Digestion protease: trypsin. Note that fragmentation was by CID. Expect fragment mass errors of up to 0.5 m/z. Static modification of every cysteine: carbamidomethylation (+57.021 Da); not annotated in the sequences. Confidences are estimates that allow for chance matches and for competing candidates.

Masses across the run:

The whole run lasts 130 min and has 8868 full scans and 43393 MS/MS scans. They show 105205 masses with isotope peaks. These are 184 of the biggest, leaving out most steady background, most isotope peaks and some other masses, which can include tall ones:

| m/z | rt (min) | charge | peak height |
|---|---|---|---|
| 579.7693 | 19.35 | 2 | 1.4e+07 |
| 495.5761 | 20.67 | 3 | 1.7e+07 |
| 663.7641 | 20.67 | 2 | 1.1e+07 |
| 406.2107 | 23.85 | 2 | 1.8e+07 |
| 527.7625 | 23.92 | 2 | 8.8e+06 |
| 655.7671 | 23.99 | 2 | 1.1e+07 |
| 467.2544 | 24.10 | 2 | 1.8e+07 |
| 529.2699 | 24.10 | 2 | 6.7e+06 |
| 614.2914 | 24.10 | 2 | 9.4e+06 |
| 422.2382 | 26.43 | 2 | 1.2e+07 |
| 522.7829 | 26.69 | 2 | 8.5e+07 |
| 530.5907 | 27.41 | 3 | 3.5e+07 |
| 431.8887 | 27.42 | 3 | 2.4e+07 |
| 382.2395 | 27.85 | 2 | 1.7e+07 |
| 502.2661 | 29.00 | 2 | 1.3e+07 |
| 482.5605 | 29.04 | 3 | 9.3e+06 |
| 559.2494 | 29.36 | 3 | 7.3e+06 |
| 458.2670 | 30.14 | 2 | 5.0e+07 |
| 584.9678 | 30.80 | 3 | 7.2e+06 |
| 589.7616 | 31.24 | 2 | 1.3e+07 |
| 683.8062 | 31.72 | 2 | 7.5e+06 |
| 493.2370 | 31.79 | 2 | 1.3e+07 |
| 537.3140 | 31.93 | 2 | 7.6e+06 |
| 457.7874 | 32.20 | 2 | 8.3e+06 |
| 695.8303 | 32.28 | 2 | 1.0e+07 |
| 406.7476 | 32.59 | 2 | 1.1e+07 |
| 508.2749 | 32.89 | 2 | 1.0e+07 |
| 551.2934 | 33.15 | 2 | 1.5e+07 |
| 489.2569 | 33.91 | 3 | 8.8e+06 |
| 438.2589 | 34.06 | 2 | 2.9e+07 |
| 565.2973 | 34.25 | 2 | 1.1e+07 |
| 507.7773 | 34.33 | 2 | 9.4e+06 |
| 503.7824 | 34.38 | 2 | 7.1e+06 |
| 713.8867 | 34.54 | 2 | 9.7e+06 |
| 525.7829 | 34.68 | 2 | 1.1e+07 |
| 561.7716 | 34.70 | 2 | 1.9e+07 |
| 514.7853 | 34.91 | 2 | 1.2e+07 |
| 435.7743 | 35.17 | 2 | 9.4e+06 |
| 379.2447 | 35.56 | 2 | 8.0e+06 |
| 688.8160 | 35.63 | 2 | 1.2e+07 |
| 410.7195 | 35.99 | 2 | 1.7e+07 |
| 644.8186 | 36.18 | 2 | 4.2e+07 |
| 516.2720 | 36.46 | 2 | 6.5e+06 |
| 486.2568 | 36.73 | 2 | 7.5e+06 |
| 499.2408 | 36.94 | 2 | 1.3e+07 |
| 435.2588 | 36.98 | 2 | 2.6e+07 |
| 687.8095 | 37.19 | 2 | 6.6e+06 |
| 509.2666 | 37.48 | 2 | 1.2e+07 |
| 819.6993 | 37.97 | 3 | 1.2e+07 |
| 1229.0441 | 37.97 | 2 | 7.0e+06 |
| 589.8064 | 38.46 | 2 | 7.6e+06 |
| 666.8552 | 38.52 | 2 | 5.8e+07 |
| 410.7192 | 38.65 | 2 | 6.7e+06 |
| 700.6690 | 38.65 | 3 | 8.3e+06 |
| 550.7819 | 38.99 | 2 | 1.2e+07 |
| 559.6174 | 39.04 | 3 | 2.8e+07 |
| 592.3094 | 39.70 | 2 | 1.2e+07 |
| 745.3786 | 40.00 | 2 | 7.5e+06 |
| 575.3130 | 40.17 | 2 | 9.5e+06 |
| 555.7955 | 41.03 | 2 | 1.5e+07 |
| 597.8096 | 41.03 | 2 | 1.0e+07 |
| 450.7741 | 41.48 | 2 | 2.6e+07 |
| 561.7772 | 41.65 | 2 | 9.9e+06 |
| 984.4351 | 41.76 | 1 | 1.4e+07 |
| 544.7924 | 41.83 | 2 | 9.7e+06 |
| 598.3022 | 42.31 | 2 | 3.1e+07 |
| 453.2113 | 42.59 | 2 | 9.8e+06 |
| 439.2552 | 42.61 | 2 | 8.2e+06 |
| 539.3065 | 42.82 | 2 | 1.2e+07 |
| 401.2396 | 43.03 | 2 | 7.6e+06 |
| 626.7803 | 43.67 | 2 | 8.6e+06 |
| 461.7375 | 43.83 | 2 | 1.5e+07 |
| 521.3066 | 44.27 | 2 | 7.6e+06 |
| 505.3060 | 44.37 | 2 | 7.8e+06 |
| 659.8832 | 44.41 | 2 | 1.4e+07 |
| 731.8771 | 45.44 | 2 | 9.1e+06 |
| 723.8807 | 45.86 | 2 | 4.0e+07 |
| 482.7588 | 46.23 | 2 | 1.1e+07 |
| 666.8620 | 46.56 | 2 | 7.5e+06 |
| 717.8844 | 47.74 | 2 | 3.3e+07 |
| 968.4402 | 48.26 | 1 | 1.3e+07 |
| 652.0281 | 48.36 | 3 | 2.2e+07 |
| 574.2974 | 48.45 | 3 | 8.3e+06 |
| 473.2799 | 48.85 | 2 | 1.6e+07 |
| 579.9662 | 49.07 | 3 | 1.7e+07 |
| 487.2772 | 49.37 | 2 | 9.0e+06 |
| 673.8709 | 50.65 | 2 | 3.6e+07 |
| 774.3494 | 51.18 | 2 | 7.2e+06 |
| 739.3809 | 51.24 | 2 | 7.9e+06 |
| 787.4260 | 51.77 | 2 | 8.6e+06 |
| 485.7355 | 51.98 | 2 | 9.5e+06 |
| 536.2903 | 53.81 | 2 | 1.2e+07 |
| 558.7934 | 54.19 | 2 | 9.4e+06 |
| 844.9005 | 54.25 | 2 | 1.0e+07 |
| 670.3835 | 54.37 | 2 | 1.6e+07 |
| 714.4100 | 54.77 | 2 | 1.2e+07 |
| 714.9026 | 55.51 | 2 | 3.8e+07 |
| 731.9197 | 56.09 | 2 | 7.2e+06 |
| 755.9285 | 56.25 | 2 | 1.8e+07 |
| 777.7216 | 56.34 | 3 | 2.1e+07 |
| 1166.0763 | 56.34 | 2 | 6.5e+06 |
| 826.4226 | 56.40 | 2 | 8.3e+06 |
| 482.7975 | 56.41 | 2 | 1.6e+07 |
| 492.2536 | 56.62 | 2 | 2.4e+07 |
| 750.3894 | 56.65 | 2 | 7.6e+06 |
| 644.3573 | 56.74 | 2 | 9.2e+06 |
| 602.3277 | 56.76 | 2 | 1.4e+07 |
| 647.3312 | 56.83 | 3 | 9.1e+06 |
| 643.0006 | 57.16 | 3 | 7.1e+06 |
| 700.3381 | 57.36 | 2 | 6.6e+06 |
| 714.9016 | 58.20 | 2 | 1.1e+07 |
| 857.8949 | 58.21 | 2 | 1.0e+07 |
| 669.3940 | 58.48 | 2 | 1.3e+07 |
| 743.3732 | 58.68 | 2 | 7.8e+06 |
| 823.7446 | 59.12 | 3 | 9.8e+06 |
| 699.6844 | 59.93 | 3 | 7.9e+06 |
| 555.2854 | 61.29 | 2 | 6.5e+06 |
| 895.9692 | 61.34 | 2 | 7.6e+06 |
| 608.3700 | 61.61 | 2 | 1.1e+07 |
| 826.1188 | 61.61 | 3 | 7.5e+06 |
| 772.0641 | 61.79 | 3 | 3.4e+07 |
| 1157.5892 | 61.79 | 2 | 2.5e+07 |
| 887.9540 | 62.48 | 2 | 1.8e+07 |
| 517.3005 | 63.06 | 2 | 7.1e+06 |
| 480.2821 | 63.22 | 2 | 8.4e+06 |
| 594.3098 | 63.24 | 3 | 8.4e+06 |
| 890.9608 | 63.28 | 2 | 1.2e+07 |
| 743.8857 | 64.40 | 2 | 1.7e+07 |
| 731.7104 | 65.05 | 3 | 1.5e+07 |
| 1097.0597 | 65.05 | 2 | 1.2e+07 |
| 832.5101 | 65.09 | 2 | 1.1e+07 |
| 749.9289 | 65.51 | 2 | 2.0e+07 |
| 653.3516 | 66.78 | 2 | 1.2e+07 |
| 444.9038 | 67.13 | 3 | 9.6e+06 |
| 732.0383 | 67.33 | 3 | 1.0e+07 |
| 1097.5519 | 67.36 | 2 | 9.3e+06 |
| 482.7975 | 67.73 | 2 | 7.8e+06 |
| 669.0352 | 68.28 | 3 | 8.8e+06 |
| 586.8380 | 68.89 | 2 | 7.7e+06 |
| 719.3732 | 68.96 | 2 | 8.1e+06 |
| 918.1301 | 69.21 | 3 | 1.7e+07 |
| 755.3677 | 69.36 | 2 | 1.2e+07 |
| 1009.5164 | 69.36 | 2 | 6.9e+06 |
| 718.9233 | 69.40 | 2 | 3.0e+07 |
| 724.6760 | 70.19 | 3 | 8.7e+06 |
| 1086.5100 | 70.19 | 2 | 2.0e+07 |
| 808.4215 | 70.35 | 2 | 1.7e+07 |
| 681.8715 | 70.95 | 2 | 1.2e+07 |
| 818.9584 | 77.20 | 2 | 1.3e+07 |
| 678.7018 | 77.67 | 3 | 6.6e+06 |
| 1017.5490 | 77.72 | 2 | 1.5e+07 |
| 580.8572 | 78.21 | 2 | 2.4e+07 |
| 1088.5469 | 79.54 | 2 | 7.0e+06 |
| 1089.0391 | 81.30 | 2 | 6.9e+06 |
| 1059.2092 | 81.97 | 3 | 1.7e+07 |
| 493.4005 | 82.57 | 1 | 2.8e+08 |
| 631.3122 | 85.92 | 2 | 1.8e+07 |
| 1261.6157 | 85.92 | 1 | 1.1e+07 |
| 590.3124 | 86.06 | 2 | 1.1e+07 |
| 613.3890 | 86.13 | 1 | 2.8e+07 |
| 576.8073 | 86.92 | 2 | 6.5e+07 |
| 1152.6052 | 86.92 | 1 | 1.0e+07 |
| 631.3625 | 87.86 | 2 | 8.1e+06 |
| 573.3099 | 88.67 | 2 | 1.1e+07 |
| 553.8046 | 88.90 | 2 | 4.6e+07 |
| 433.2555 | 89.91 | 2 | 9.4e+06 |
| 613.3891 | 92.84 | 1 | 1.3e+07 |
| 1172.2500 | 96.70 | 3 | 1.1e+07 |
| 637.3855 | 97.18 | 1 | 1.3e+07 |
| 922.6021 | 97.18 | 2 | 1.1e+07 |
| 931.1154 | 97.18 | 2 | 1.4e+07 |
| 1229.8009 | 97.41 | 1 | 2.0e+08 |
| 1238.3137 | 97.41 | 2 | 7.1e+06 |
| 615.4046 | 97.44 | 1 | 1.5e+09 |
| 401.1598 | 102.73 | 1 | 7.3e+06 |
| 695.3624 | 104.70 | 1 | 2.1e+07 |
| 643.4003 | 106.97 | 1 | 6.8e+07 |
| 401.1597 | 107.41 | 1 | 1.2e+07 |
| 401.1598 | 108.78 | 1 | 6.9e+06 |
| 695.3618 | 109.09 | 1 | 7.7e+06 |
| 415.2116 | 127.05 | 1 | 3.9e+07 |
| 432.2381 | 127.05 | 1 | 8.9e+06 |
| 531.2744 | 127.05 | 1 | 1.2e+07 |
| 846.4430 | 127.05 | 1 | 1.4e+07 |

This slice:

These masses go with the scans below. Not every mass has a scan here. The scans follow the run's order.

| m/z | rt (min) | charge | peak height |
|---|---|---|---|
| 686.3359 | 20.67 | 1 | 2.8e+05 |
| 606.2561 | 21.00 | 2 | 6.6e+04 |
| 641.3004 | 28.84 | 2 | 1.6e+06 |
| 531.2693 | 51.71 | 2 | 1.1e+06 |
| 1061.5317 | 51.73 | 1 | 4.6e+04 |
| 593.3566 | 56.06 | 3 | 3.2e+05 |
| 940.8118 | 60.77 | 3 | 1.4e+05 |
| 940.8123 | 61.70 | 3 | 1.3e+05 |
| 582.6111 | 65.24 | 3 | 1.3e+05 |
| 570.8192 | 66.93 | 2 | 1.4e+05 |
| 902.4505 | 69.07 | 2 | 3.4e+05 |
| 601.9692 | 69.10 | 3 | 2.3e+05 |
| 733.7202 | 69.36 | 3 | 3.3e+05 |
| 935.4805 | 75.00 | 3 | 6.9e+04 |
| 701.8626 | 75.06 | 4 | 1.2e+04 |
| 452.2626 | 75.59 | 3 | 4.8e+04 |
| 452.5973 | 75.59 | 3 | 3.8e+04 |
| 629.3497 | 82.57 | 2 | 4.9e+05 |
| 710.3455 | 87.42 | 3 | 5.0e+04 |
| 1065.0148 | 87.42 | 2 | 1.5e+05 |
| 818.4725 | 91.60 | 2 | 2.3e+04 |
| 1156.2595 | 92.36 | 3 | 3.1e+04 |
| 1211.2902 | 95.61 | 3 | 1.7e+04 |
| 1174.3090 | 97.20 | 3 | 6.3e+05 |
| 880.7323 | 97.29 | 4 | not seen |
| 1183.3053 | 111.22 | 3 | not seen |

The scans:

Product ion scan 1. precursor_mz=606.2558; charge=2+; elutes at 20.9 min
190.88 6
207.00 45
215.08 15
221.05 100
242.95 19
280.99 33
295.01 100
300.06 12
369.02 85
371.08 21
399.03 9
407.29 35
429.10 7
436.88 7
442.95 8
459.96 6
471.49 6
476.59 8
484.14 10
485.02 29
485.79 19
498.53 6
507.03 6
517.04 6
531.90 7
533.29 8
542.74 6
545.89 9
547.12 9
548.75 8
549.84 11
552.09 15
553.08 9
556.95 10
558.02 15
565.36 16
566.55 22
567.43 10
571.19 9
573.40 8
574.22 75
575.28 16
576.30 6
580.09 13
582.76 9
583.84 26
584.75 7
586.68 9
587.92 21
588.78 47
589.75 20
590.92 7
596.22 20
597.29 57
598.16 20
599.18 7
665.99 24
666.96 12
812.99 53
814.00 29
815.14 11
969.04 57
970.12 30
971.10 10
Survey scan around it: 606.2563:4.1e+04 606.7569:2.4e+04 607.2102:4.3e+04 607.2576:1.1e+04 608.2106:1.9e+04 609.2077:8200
Best hit: LEGVM[Oxidation]NDM[Oxidation]DR
Certainty: secure
Interpreted peaks: {"215.08": "a2", "242.95": "b2", "300.06": "b3", "371.08": "a4", "399.03": "b4", "407.29": "y6++", "436.88": "y3", "485.02": "y8++", "545.89": "b5", "552.09": "y4", "597.29": "precursor-H2O++", "665.99": "y5", "666.96": "y5 13C", "812.99": "y6", "814.00": "y6 13C", "969.04": "y8", "970.12": "y8 13C"}

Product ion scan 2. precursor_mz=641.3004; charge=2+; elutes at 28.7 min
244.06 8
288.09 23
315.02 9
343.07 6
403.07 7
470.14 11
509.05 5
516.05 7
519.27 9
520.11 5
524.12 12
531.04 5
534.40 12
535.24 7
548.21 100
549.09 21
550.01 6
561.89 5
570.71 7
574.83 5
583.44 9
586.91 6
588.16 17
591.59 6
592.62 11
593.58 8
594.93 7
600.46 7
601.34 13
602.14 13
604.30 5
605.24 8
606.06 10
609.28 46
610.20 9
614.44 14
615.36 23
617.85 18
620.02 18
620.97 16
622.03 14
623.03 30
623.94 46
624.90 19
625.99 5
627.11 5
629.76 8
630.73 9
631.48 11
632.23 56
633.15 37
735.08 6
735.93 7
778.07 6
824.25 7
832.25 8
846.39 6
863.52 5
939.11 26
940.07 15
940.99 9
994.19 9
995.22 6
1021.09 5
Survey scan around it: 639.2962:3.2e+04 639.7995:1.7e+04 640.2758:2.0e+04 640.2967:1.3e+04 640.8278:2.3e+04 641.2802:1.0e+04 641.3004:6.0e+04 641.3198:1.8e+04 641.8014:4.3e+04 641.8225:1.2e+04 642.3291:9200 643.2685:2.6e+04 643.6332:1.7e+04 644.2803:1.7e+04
Best hit: SVGVGM[Oxidation]NAM[Oxidation]DLR
Certainty: secure
Interpreted peaks: {"244.06": "b3", "288.09": "y2", "315.02": "a4", "343.07": "b4", "403.07": "y3", "470.14": "y8++", "548.21": "y10++", "632.23": "precursor-H2O++", "735.08": "y6", "939.11": "y8", "940.07": "y8 13C", "994.19": "b10", "995.22": "b10 13C"}

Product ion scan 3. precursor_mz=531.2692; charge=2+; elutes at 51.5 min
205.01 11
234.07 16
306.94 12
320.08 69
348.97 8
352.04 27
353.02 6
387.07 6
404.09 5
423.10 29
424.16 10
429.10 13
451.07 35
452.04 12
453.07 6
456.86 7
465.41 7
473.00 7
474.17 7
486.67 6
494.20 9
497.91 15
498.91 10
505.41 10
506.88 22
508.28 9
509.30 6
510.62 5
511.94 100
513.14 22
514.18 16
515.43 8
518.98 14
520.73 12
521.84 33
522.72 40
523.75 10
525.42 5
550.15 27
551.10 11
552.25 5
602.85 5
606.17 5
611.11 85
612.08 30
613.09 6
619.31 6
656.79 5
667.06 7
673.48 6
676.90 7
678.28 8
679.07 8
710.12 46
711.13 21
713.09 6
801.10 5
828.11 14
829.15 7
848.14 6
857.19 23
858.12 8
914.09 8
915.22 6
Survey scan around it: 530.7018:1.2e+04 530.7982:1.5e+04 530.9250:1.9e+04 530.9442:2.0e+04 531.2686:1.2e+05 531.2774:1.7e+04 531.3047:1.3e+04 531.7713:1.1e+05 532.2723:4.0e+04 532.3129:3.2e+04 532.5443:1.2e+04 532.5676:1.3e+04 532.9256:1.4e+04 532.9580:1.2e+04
Best hit: FGFVVYDSK
Certainty: secure
Interpreted peaks: {"205.01": "b2", "234.07": "y2", "348.97": "y3", "352.04": "b3", "353.02": "b3 13C", "429.10": "y7++", "451.07": "b4", "452.04": "b4 13C", "511.94": "y4", "521.84": "precursor-H2O++", "550.15": "b5", "551.10": "b5 13C", "611.11": "y5", "612.08": "y5 13C", "710.12": "y6", "711.13": "y6 13C", "713.09": "b6", "828.11": "b7", "829.15": "b7 13C", "857.19": "y7", "858.12": "y7 13C"}

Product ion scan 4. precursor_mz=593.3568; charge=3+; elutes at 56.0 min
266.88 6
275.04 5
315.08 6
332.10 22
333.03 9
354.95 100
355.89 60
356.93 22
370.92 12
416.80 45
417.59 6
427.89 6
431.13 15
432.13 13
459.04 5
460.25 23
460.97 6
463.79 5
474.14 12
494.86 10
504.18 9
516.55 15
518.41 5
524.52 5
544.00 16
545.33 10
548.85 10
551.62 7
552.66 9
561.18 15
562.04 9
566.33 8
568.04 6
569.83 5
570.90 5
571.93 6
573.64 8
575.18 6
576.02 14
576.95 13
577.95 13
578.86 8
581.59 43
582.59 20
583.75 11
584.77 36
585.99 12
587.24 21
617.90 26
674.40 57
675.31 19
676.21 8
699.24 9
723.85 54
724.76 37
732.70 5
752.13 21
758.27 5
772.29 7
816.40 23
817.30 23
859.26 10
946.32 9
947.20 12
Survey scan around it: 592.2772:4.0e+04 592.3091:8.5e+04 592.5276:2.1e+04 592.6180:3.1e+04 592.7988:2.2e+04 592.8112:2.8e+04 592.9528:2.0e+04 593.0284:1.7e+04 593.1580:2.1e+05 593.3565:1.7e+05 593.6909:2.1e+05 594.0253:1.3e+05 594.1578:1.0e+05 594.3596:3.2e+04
Best hit: LRPIPVGVSSDLLVGQK
Certainty: secure
Interpreted peaks: {"275.04": "y2", "315.08": "y3-NH3", "332.10": "y3", "416.80": "b8++", "431.13": "y4", "460.25": "b9++", "544.00": "y5", "551.62": "y11++", "561.18": "b11++", "587.24": "precursor-H2O+++", "617.90": "b12++", "674.40": "b13++", "723.85": "b14++", "752.13": "b15++", "772.29": "y7", "816.40": "b16++", "859.26": "y8", "946.32": "y9"}

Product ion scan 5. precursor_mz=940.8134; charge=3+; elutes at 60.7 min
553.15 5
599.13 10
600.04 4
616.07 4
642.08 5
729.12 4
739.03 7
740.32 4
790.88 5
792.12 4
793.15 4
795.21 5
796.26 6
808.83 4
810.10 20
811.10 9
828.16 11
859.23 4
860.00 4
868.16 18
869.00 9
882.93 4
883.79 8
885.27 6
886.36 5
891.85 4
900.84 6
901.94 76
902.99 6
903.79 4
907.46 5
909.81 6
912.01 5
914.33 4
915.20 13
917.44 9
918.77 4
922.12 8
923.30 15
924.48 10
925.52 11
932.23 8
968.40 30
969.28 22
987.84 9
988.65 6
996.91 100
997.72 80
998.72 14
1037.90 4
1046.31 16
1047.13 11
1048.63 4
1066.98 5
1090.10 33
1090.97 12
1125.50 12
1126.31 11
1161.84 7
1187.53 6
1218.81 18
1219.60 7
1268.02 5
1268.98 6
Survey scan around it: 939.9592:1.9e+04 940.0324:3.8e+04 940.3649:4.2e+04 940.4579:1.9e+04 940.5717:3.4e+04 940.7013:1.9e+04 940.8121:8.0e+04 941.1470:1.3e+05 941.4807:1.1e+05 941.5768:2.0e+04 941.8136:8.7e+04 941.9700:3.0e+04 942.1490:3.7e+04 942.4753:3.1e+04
Best hit: TALVDAASVGSLM[Oxidation]TTTEAAVVEAPKDEK
Certainty: probable
Interpreted peaks: {"883.79": "y26+++", "968.40": "y18++", "996.91": "y19++", "1090.10": "y21++", "1125.50": "y22++", "1218.81": "y24++"}

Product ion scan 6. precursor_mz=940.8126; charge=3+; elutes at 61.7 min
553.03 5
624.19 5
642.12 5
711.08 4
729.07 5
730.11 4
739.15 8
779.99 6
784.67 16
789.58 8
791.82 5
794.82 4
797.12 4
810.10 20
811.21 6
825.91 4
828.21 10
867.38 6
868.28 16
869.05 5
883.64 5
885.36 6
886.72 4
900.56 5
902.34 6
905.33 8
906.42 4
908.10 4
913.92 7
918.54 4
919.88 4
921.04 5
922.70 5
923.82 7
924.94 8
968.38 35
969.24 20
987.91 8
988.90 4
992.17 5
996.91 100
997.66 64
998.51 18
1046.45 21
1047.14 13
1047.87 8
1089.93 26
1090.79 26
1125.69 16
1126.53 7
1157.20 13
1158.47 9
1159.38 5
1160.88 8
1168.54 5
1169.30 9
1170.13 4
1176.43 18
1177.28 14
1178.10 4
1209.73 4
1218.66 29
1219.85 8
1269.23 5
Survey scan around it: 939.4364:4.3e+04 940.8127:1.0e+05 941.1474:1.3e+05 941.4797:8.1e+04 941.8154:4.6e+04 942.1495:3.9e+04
The same precursor as scan 5. Shared peaks include scan 5's y18++, y19++, y21++, y22++ and y24++.
Best hit: TALVDAASVGSLM[Oxidation]TTTEAAVVEAPKDEK
Certainty: probable
Interpreted peaks: {"868.28": "y16++ or b18++", "885.36": "b10", "924.94": "y17++", "968.38": "y18++", "996.91": "y19++", "1046.45": "y20++", "1089.93": "y21++", "1125.69": "y22++", "1218.66": "y24++"}

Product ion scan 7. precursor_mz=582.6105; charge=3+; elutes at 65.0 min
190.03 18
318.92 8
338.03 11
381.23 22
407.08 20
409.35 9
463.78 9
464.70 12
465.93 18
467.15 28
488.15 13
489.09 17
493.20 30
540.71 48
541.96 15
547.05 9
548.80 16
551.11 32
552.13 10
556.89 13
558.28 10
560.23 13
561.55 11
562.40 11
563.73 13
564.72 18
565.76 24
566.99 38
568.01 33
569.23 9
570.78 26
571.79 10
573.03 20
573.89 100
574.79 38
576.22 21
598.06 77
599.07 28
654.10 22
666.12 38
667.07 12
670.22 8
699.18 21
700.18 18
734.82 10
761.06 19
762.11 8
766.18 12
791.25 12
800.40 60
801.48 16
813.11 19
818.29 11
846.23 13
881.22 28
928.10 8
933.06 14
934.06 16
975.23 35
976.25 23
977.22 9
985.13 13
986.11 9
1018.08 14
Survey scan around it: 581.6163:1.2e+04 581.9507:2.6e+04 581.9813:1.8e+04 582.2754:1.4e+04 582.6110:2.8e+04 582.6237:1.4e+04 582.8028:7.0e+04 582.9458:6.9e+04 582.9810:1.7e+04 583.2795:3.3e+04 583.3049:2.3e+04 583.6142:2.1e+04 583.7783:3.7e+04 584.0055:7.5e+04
Best hit: HAIEFYGDFDGSFLK
Certainty: secure
Interpreted peaks: {"381.23": "b6++", "407.08": "y3", "464.70": "y8++", "467.15": "b8++", "493.20": "y9++", "540.71": "b9++", "551.11": "y5", "552.13": "y5 13C", "598.06": "b5 or b10++", "666.12": "y6", "667.07": "y6 13C", "670.22": "b12++", "800.40": "b14++"}

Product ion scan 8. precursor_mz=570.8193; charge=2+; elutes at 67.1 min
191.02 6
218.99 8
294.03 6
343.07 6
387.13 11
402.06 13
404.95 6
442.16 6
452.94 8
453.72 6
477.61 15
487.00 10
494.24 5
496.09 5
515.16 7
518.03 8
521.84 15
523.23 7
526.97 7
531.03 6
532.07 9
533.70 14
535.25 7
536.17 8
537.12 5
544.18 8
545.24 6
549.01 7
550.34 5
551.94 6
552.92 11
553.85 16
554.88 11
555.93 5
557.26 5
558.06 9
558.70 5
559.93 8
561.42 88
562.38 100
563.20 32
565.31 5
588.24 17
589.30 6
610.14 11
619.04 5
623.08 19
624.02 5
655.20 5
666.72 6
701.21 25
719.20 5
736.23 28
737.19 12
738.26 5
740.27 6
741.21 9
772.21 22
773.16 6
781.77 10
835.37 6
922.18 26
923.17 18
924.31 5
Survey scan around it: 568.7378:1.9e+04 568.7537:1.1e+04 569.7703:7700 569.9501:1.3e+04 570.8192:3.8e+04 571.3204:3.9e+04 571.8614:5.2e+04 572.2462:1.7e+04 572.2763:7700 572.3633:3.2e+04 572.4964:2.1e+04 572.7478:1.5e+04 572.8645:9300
Best hit: AFSVITEVFK
Certainty: secure
Interpreted peaks: {"191.02": "a2", "218.99": "b2", "294.03": "y2", "387.13": "b4-H2O", "404.95": "b4", "518.03": "b5", "521.84": "y4", "561.42": "precursor-H2O++", "562.38": "precursor-NH3++", "619.04": "b6", "623.08": "y5", "624.02": "y5 13C", "719.20": "y6-NH3", "736.23": "y6", "737.19": "y6 13C", "835.37": "y7", "922.18": "y8", "923.17": "y8 13C"}

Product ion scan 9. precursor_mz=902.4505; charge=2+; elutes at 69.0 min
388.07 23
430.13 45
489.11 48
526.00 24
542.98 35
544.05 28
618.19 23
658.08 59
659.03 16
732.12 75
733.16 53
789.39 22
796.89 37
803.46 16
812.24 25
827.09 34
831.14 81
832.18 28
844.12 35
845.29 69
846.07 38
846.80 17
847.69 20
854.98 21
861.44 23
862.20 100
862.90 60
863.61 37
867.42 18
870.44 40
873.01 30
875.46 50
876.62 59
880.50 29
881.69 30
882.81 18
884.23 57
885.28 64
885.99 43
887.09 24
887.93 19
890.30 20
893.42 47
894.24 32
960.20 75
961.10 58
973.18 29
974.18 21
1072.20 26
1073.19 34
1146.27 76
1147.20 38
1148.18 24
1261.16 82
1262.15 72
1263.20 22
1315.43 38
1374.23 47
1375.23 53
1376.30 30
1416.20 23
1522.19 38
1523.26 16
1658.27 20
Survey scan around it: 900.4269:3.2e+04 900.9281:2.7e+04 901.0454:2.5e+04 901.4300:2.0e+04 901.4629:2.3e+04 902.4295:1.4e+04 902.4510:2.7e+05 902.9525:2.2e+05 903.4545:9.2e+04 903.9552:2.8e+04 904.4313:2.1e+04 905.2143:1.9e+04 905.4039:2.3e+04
Best hit: NPAFLDWEVNETLQK
Certainty: secure
Interpreted peaks: {"388.07": "y3", "430.13": "b4", "489.11": "y4", "526.00": "b5-NH3", "542.98": "b5", "618.19": "y5", "658.08": "b6", "659.03": "b6 13C", "732.12": "y6", "796.89": "y13++", "831.14": "y7", "832.18": "y7 13C", "844.12": "b7", "845.29": "y14++", "893.42": "precursor-H2O++", "960.20": "y8", "961.10": "y8 13C", "973.18": "b8", "974.18": "b8 13C", "1072.20": "b9", "1146.27": "y9", "1147.20": "y9 13C", "1261.16": "y10", "1262.15": "y10 13C", "1315.43": "b11", "1374.23": "y11", "1416.20": "b12"}

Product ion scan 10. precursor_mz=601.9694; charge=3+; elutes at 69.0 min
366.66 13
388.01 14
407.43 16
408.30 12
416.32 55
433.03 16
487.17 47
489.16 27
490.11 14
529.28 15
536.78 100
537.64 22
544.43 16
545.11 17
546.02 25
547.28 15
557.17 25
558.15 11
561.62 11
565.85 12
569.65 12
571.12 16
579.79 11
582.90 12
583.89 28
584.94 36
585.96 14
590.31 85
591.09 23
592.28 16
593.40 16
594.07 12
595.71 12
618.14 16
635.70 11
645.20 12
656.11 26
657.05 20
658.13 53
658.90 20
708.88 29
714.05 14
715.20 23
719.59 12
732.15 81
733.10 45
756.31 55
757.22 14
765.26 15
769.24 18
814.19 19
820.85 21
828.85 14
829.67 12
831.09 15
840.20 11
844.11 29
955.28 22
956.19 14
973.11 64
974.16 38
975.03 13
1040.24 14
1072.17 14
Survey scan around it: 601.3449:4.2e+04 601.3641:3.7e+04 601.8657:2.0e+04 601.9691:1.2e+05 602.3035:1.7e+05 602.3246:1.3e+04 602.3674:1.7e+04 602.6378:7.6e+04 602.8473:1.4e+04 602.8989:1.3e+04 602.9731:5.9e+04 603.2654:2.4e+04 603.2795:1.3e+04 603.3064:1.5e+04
The same neutral mass as scan 9, in a different charge state and at about the same time. The peaks in common include that scan's b7, b8, b9, y3, y4, y5 and y6.
Best hit: NPAFLDWEVNETLQK
Certainty: secure
Interpreted peaks: {"366.66": "y6++", "388.01": "y3", "416.32": "y7++", "487.17": "b8++", "489.16": "y4", "536.78": "b9++", "618.14": "y5", "658.13": "b6 or b11++", "708.88": "b12++", "715.20": "y6-NH3", "732.15": "y6", "733.10": "y6 13C", "756.31": "b13-H2O++", "765.26": "b13++", "844.11": "b7", "973.11": "b8", "974.16": "b8 13C", "1072.17": "b9"}

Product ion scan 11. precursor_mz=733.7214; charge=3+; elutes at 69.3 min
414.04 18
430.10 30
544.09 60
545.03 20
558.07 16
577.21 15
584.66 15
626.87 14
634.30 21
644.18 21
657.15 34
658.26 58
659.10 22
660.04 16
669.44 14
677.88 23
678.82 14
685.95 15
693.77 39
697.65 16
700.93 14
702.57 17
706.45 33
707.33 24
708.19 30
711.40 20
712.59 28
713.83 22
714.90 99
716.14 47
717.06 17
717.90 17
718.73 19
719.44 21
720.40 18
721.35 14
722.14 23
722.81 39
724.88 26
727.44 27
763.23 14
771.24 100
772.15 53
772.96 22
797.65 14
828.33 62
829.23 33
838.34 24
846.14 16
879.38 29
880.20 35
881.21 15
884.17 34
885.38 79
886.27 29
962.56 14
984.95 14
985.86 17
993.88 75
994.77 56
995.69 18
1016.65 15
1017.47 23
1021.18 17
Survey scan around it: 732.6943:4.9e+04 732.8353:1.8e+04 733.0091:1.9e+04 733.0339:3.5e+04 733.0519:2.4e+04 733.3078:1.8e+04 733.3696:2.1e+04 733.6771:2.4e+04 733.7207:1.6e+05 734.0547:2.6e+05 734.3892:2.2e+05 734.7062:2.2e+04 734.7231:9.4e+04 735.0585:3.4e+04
Best hit: LVDLSNKPDWFININPEGK
Certainty: probable
Interpreted peaks: {"430.10": "y4", "544.09": "y5", "545.03": "y5 13C", "584.66": "b10++", "657.15": "y6", "658.26": "b11++", "714.90": "b12++", "771.24": "y7", "772.15": "y7 13C", "828.33": "b14++", "880.20": "y15++", "885.38": "b15++", "993.88": "y17++"}

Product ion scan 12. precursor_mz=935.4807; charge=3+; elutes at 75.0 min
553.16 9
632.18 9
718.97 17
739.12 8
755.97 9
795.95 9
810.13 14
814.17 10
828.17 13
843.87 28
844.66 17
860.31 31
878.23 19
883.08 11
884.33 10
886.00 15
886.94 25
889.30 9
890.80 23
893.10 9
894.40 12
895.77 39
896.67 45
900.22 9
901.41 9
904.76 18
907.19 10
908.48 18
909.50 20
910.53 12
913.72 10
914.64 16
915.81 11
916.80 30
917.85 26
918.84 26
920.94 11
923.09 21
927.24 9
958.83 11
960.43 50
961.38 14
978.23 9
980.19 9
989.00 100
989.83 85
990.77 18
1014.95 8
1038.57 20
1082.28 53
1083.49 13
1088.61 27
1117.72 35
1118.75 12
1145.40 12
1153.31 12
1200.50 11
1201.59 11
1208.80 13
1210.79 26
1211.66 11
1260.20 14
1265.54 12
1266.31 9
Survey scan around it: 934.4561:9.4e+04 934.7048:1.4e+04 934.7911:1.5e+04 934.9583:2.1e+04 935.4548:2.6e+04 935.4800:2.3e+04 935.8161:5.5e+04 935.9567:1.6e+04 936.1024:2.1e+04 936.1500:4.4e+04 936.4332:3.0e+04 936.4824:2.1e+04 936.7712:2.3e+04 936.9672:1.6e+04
Relative to scan 6, the neutral mass is about 16.00 Da lighter. Moved by the same mass, divided by the ion's charge: scan 6's y18++ to 960.43, y19++ to 989.00, y20++ to 1038.57, y21++ to 1082.28, y22++ to 1117.72.
Best hit: TALVDAASVGSLMTTTEAAVVEAPKDEK
Certainty: probable
Interpreted peaks: {"860.31": "y16++ or b18++", "895.77": "b19++", "960.43": "y18++", "989.00": "y19++", "1038.57": "y20++", "1082.28": "y21++", "1117.72": "y22++", "1153.31": "y23++", "1210.79": "y24++", "1260.20": "y25++"}

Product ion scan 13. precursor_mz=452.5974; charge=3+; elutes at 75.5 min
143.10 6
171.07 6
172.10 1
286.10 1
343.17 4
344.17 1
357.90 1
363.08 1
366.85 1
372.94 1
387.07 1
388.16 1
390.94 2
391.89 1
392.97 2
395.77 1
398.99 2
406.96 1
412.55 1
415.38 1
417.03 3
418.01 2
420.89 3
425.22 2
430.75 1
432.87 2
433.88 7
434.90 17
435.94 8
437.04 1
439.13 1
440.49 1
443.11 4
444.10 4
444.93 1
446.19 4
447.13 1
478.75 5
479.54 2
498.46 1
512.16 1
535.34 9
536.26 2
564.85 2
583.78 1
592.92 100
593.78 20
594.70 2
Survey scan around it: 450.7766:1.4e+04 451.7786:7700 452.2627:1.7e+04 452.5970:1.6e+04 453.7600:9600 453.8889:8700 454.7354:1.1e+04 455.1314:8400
Best hit: GLDIVDVLFVHK as its M+1 isotope
Certainty: uncertain
Interpreted peaks: {"171.07": "b2", "478.75": "y8++", "535.34": "y9++", "592.92": "y10++"}

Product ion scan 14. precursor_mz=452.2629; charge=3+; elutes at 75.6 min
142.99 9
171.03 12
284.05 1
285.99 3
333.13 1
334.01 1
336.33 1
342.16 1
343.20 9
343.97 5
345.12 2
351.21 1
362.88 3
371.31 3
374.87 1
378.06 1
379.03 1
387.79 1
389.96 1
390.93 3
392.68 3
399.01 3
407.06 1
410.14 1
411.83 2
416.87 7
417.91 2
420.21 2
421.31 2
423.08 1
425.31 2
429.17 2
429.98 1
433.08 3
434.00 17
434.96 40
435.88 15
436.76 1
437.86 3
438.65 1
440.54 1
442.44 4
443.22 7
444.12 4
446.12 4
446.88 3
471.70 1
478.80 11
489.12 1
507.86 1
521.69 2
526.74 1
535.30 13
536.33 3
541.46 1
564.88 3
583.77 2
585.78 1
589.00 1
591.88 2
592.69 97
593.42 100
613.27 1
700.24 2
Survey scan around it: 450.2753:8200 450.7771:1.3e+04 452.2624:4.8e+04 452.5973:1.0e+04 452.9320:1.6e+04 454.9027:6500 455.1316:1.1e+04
Best hit: GLDIVDVLFVHK
Certainty: secure
Interpreted peaks: {"142.99": "a2", "171.03": "b2", "285.99": "b3", "399.01": "b4", "478.80": "y8++", "535.30": "y9++", "592.69": "y10++"}

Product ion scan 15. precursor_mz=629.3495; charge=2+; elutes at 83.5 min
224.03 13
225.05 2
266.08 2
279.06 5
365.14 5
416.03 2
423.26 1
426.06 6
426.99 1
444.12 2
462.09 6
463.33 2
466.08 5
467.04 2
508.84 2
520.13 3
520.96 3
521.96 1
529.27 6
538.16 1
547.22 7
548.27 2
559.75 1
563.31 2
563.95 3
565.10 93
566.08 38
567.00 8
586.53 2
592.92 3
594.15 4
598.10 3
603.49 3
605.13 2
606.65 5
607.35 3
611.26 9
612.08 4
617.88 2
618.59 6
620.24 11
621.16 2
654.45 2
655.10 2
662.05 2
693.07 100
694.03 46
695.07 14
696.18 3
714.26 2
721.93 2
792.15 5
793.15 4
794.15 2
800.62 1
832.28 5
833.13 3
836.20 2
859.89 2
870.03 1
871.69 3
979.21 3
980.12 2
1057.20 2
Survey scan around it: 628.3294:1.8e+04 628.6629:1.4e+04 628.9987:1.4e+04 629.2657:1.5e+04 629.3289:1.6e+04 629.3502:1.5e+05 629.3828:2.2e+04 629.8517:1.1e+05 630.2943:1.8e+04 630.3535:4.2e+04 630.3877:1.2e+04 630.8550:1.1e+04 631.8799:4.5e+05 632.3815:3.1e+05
Best hit: TVPPAVPGIM[Oxidation]FL
Certainty: secure
Interpreted peaks: {"279.06": "y2", "426.06": "y3", "426.99": "y3 13C", "466.08": "b5", "467.04": "b5 13C", "547.22": "b6-H2O", "548.27": "b6-H2O 13C", "565.10": "b6", "566.08": "b6 13C", "620.24": "precursor-H2O++", "662.05": "b7", "693.07": "y6", "694.03": "y6 13C", "792.15": "y7", "832.28": "b9", "833.13": "b9 13C", "979.21": "b10", "980.12": "b10 13C"}

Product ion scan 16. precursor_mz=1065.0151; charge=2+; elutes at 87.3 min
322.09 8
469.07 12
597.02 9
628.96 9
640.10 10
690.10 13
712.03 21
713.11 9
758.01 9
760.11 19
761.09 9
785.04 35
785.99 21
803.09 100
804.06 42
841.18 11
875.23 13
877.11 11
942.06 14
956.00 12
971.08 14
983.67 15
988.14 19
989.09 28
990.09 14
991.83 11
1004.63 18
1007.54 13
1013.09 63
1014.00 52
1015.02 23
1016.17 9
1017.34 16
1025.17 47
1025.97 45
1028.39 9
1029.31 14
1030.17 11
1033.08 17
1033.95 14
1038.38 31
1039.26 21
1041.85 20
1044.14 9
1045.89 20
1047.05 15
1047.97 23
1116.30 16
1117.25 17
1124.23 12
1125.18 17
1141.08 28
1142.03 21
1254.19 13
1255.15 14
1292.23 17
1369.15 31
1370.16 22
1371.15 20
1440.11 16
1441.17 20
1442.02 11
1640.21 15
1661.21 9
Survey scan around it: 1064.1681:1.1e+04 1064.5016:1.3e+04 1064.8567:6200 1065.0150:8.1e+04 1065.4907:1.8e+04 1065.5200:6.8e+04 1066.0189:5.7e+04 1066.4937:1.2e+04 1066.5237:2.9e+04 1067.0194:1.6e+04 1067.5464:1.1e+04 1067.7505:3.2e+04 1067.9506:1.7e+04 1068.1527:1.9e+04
Best hit: VFEISLADLQGDEDQFFR
Certainty: secure
Interpreted peaks: {"322.09": "y2", "469.07": "y3", "597.02": "y4", "712.03": "y5", "713.11": "y5 13C", "760.11": "b7", "761.09": "b7 13C", "841.18": "y6", "875.23": "b8", "877.11": "y15++", "956.00": "y7", "988.14": "b9", "1013.09": "y8", "1014.00": "y8 13C", "1116.30": "b10", "1124.23": "y9-NH3", "1141.08": "y9", "1142.03": "y9 13C", "1254.19": "y10", "1369.15": "y11", "1370.16": "y11 13C"}

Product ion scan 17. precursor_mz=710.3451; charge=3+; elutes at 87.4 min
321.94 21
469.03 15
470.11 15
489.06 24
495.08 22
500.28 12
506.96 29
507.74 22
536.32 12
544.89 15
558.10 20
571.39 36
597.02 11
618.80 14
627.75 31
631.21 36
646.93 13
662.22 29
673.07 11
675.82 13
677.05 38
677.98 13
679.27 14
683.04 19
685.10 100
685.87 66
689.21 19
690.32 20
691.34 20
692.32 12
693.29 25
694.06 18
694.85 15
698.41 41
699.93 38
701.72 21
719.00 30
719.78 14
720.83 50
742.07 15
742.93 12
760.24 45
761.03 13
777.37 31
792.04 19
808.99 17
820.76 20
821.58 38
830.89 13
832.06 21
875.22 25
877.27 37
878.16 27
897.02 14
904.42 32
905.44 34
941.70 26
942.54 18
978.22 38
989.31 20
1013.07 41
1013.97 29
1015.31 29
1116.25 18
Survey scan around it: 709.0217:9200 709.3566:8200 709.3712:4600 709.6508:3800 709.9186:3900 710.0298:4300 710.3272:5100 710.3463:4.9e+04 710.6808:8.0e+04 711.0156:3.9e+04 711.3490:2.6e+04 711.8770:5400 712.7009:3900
The same neutral mass as scan 16, in a different charge state and at about the same time. Shared peaks include that scan's b7, b8, b10, y2, y3, y4, y8 and y15++.
Best hit: VFEISLADLQGDEDQFFR
Certainty: secure
Interpreted peaks: {"321.94": "y2", "469.03": "y3", "489.06": "b4", "558.10": "b5-H2O", "571.39": "y9++", "597.02": "y4", "627.75": "y10++", "685.10": "y11++", "689.21": "b6", "720.83": "y12++", "760.24": "b7", "777.37": "y13++", "820.76": "y14++", "830.89": "b15++", "875.22": "b8", "877.27": "y15++", "904.42": "b16++", "941.70": "y16++", "978.22": "b17++", "1013.07": "y8", "1013.97": "y8 13C", "1015.31": "y17++", "1116.25": "b10"}

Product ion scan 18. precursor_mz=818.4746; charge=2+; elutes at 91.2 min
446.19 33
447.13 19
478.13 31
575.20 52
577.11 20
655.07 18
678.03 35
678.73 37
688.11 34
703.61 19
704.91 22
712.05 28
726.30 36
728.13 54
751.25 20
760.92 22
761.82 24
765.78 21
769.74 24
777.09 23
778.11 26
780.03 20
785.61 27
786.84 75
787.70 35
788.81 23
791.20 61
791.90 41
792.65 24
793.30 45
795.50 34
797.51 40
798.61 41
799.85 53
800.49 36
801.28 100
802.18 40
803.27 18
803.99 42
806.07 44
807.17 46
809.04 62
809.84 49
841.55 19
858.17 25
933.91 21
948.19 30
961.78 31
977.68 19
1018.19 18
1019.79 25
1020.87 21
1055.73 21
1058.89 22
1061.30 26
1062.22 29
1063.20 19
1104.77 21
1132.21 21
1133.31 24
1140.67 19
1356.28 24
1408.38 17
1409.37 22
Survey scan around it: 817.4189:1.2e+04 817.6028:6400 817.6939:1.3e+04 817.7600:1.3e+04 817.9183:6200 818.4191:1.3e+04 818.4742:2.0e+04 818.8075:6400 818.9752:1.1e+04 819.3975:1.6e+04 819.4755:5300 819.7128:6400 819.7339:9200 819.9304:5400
Best hit: VQYLALM[Oxidation]LLETVVK
Certainty: probable
Interpreted peaks: {"446.19": "y4", "575.20": "y5 or b5", "688.11": "b6 or y6", "704.91": "y12++", "801.28": "y7", "802.18": "y7 13C", "809.04": "precursor-H2O++", "948.19": "y8 or b8", "1061.30": "y9 or b9"}

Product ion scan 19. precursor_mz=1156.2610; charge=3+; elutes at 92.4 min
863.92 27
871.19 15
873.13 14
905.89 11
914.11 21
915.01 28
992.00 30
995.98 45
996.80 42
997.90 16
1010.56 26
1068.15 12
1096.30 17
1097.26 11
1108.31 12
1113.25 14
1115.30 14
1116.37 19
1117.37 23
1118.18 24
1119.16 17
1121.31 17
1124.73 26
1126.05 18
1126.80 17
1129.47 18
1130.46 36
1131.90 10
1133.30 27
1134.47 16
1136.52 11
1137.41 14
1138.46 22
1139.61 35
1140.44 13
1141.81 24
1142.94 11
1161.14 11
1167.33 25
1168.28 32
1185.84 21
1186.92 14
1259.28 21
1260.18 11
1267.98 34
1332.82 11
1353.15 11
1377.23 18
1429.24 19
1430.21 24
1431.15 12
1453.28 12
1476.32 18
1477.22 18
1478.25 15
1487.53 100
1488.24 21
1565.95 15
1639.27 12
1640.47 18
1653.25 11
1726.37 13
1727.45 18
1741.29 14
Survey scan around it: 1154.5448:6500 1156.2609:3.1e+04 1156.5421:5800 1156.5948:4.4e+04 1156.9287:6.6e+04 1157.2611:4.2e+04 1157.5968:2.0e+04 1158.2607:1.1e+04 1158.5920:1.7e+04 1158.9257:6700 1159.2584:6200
Best hit: VLVSYIEEYAPIVYTPTVGLVCQNYSGLYR
Certainty: probable
Interpreted peaks: {"863.92": "y15++", "914.11": "y16++", "995.98": "y17++", "1096.30": "b9", "1097.26": "b9 13C", "1167.33": "b10", "1185.84": "y21++", "1259.28": "y10", "1260.18": "y10 13C", "1267.98": "y22++", "1453.28": "y25++"}

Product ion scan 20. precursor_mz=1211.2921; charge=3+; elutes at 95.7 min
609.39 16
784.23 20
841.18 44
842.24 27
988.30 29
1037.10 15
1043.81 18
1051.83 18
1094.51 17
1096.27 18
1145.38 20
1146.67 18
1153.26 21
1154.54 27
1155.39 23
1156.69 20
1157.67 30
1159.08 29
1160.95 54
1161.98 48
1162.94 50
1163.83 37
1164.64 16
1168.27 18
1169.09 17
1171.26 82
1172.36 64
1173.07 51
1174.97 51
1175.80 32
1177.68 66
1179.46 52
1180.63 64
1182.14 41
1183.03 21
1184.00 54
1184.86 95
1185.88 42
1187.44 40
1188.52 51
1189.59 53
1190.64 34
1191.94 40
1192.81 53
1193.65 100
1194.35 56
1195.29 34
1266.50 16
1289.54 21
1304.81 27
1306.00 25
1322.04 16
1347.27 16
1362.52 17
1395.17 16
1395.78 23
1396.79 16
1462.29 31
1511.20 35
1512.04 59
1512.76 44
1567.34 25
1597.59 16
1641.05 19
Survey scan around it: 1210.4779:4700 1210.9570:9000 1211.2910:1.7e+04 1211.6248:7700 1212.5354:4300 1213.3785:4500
Best hit: GYFIQPTVFSDVKDDM[Oxidation]LIAQDEIFGPVQSILK as its M+2 isotope
Certainty: uncertain
Interpreted peaks: {"609.39": "b5", "1043.81": "b18++", "1188.52": "y21++", "1289.54": "y23++", "1322.04": "b23++", "1362.52": "y24++", "1395.17": "b24++", "1511.20": "y27++", "1597.59": "b14"}

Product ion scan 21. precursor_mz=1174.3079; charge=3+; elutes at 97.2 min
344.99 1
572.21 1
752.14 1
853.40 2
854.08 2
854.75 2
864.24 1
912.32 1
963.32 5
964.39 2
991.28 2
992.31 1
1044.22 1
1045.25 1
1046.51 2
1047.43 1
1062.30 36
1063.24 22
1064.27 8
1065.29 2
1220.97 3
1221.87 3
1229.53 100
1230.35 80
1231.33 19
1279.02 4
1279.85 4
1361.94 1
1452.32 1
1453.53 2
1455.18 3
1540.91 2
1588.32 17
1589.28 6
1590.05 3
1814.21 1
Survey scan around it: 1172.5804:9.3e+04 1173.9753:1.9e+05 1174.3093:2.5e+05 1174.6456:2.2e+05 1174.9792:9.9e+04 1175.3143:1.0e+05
Best hit: VGLVAPIDVVVPPGNTGLDPSQTSFFQVLNIPTK as its M+1 isotope
Certainty: probable
Interpreted peaks: {"1062.30": "b11", "1063.24": "b11 13C", "1229.53": "y23++", "1279.02": "y24++", "1540.91": "y29++", "1588.32": "b31++"}

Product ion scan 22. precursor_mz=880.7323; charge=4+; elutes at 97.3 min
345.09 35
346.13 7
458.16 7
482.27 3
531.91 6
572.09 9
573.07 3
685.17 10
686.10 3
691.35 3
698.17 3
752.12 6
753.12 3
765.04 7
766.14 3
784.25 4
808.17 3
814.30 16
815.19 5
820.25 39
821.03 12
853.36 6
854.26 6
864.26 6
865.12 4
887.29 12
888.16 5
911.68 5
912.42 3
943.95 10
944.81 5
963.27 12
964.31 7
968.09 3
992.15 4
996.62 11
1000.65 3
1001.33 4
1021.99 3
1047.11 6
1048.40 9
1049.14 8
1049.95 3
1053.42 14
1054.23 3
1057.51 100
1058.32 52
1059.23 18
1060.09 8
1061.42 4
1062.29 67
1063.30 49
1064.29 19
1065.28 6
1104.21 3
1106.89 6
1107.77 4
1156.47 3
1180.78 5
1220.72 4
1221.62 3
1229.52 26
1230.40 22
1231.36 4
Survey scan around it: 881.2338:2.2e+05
Best hit: VGLVAPIDVVVPPGNTGLDPSQTSFFQVLNIPTK
Certainty: secure
Interpreted peaks: {"345.09": "y3", "458.16": "y4", "572.09": "y5", "573.07": "y5 13C", "685.17": "y6", "686.10": "y6 13C", "864.26": "b9", "865.12": "b9 13C", "912.42": "y8", "963.27": "b10", "964.31": "b10 13C", "996.62": "y18++", "1047.11": "y19++", "1062.29": "b11", "1180.78": "y22++", "1229.52": "y23++"}

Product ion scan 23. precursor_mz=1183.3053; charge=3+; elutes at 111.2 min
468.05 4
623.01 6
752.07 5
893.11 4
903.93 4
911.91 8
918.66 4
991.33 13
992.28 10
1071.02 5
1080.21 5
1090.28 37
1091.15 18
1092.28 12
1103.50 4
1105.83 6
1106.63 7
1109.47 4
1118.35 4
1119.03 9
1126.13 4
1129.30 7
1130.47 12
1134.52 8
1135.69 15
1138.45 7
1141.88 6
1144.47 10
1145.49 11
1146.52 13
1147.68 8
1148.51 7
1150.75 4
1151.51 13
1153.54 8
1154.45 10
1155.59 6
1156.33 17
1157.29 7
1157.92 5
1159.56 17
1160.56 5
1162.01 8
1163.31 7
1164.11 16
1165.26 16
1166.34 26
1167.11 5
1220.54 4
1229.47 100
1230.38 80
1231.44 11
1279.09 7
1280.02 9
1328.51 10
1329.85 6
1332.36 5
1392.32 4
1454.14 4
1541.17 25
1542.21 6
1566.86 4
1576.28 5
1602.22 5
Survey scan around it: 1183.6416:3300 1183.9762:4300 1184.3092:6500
Best hit: [Formyl]-VGLVAPIDVVVPPGNTGLDPSQTSFFQVLNIPTK
Certainty: outside chance
Interpreted peaks: {"1119.03": "b23-H2O++", "1229.47": "y23++", "1279.09": "y24++", "1328.51": "y25++", "1541.17": "y29++", "1576.28": "y30++"}

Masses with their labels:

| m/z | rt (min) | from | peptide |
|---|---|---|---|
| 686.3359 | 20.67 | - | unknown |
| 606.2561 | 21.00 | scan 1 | LEGVM[Oxidation]NDM[Oxidation]DR |
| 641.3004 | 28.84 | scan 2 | SVGVGM[Oxidation]NAM[Oxidation]DLR |
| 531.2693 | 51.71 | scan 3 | FGFVVYDSK |
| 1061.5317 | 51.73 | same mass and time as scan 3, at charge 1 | FGFVVYDSK |
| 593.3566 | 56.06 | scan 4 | LRPIPVGVSSDLLVGQK |
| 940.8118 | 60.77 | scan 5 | TALVDAASVGSLM[Oxidation]TTTEAAVVEAPKDEK |
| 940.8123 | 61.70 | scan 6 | TALVDAASVGSLM[Oxidation]TTTEAAVVEAPKDEK |
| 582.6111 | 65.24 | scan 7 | HAIEFYGDFDGSFLK |
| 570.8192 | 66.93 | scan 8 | AFSVITEVFK |
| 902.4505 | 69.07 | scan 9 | NPAFLDWEVNETLQK |
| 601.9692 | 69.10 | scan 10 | NPAFLDWEVNETLQK |
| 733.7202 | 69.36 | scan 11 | LVDLSNKPDWFININPEGK |
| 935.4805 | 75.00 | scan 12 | TALVDAASVGSLMTTTEAAVVEAPKDEK |
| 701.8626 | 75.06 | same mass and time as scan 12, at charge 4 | TALVDAASVGSLMTTTEAAVVEAPKDEK |
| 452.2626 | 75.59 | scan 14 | GLDIVDVLFVHK |
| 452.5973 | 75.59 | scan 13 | GLDIVDVLFVHK as its M+1 isotope (uncertain) |
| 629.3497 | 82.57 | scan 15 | TVPPAVPGIM[Oxidation]FL |
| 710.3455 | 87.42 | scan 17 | VFEISLADLQGDEDQFFR |
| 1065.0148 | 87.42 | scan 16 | VFEISLADLQGDEDQFFR |
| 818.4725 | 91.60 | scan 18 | VQYLALM[Oxidation]LLETVVK |
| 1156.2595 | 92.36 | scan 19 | VLVSYIEEYAPIVYTPTVGLVCQNYSGLYR |
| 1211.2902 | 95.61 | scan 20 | GYFIQPTVFSDVKDDM[Oxidation]LIAQDEIFGPVQSILK as its M+2 isotope (uncertain) |
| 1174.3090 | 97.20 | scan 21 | VGLVAPIDVVVPPGNTGLDPSQTSFFQVLNIPTK as its M+1 isotope |
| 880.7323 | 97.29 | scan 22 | VGLVAPIDVVVPPGNTGLDPSQTSFFQVLNIPTK |
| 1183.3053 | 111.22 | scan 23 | [Formyl]-VGLVAPIDVVVPPGNTGLDPSQTSFFQVLNIPTK (only a guess) |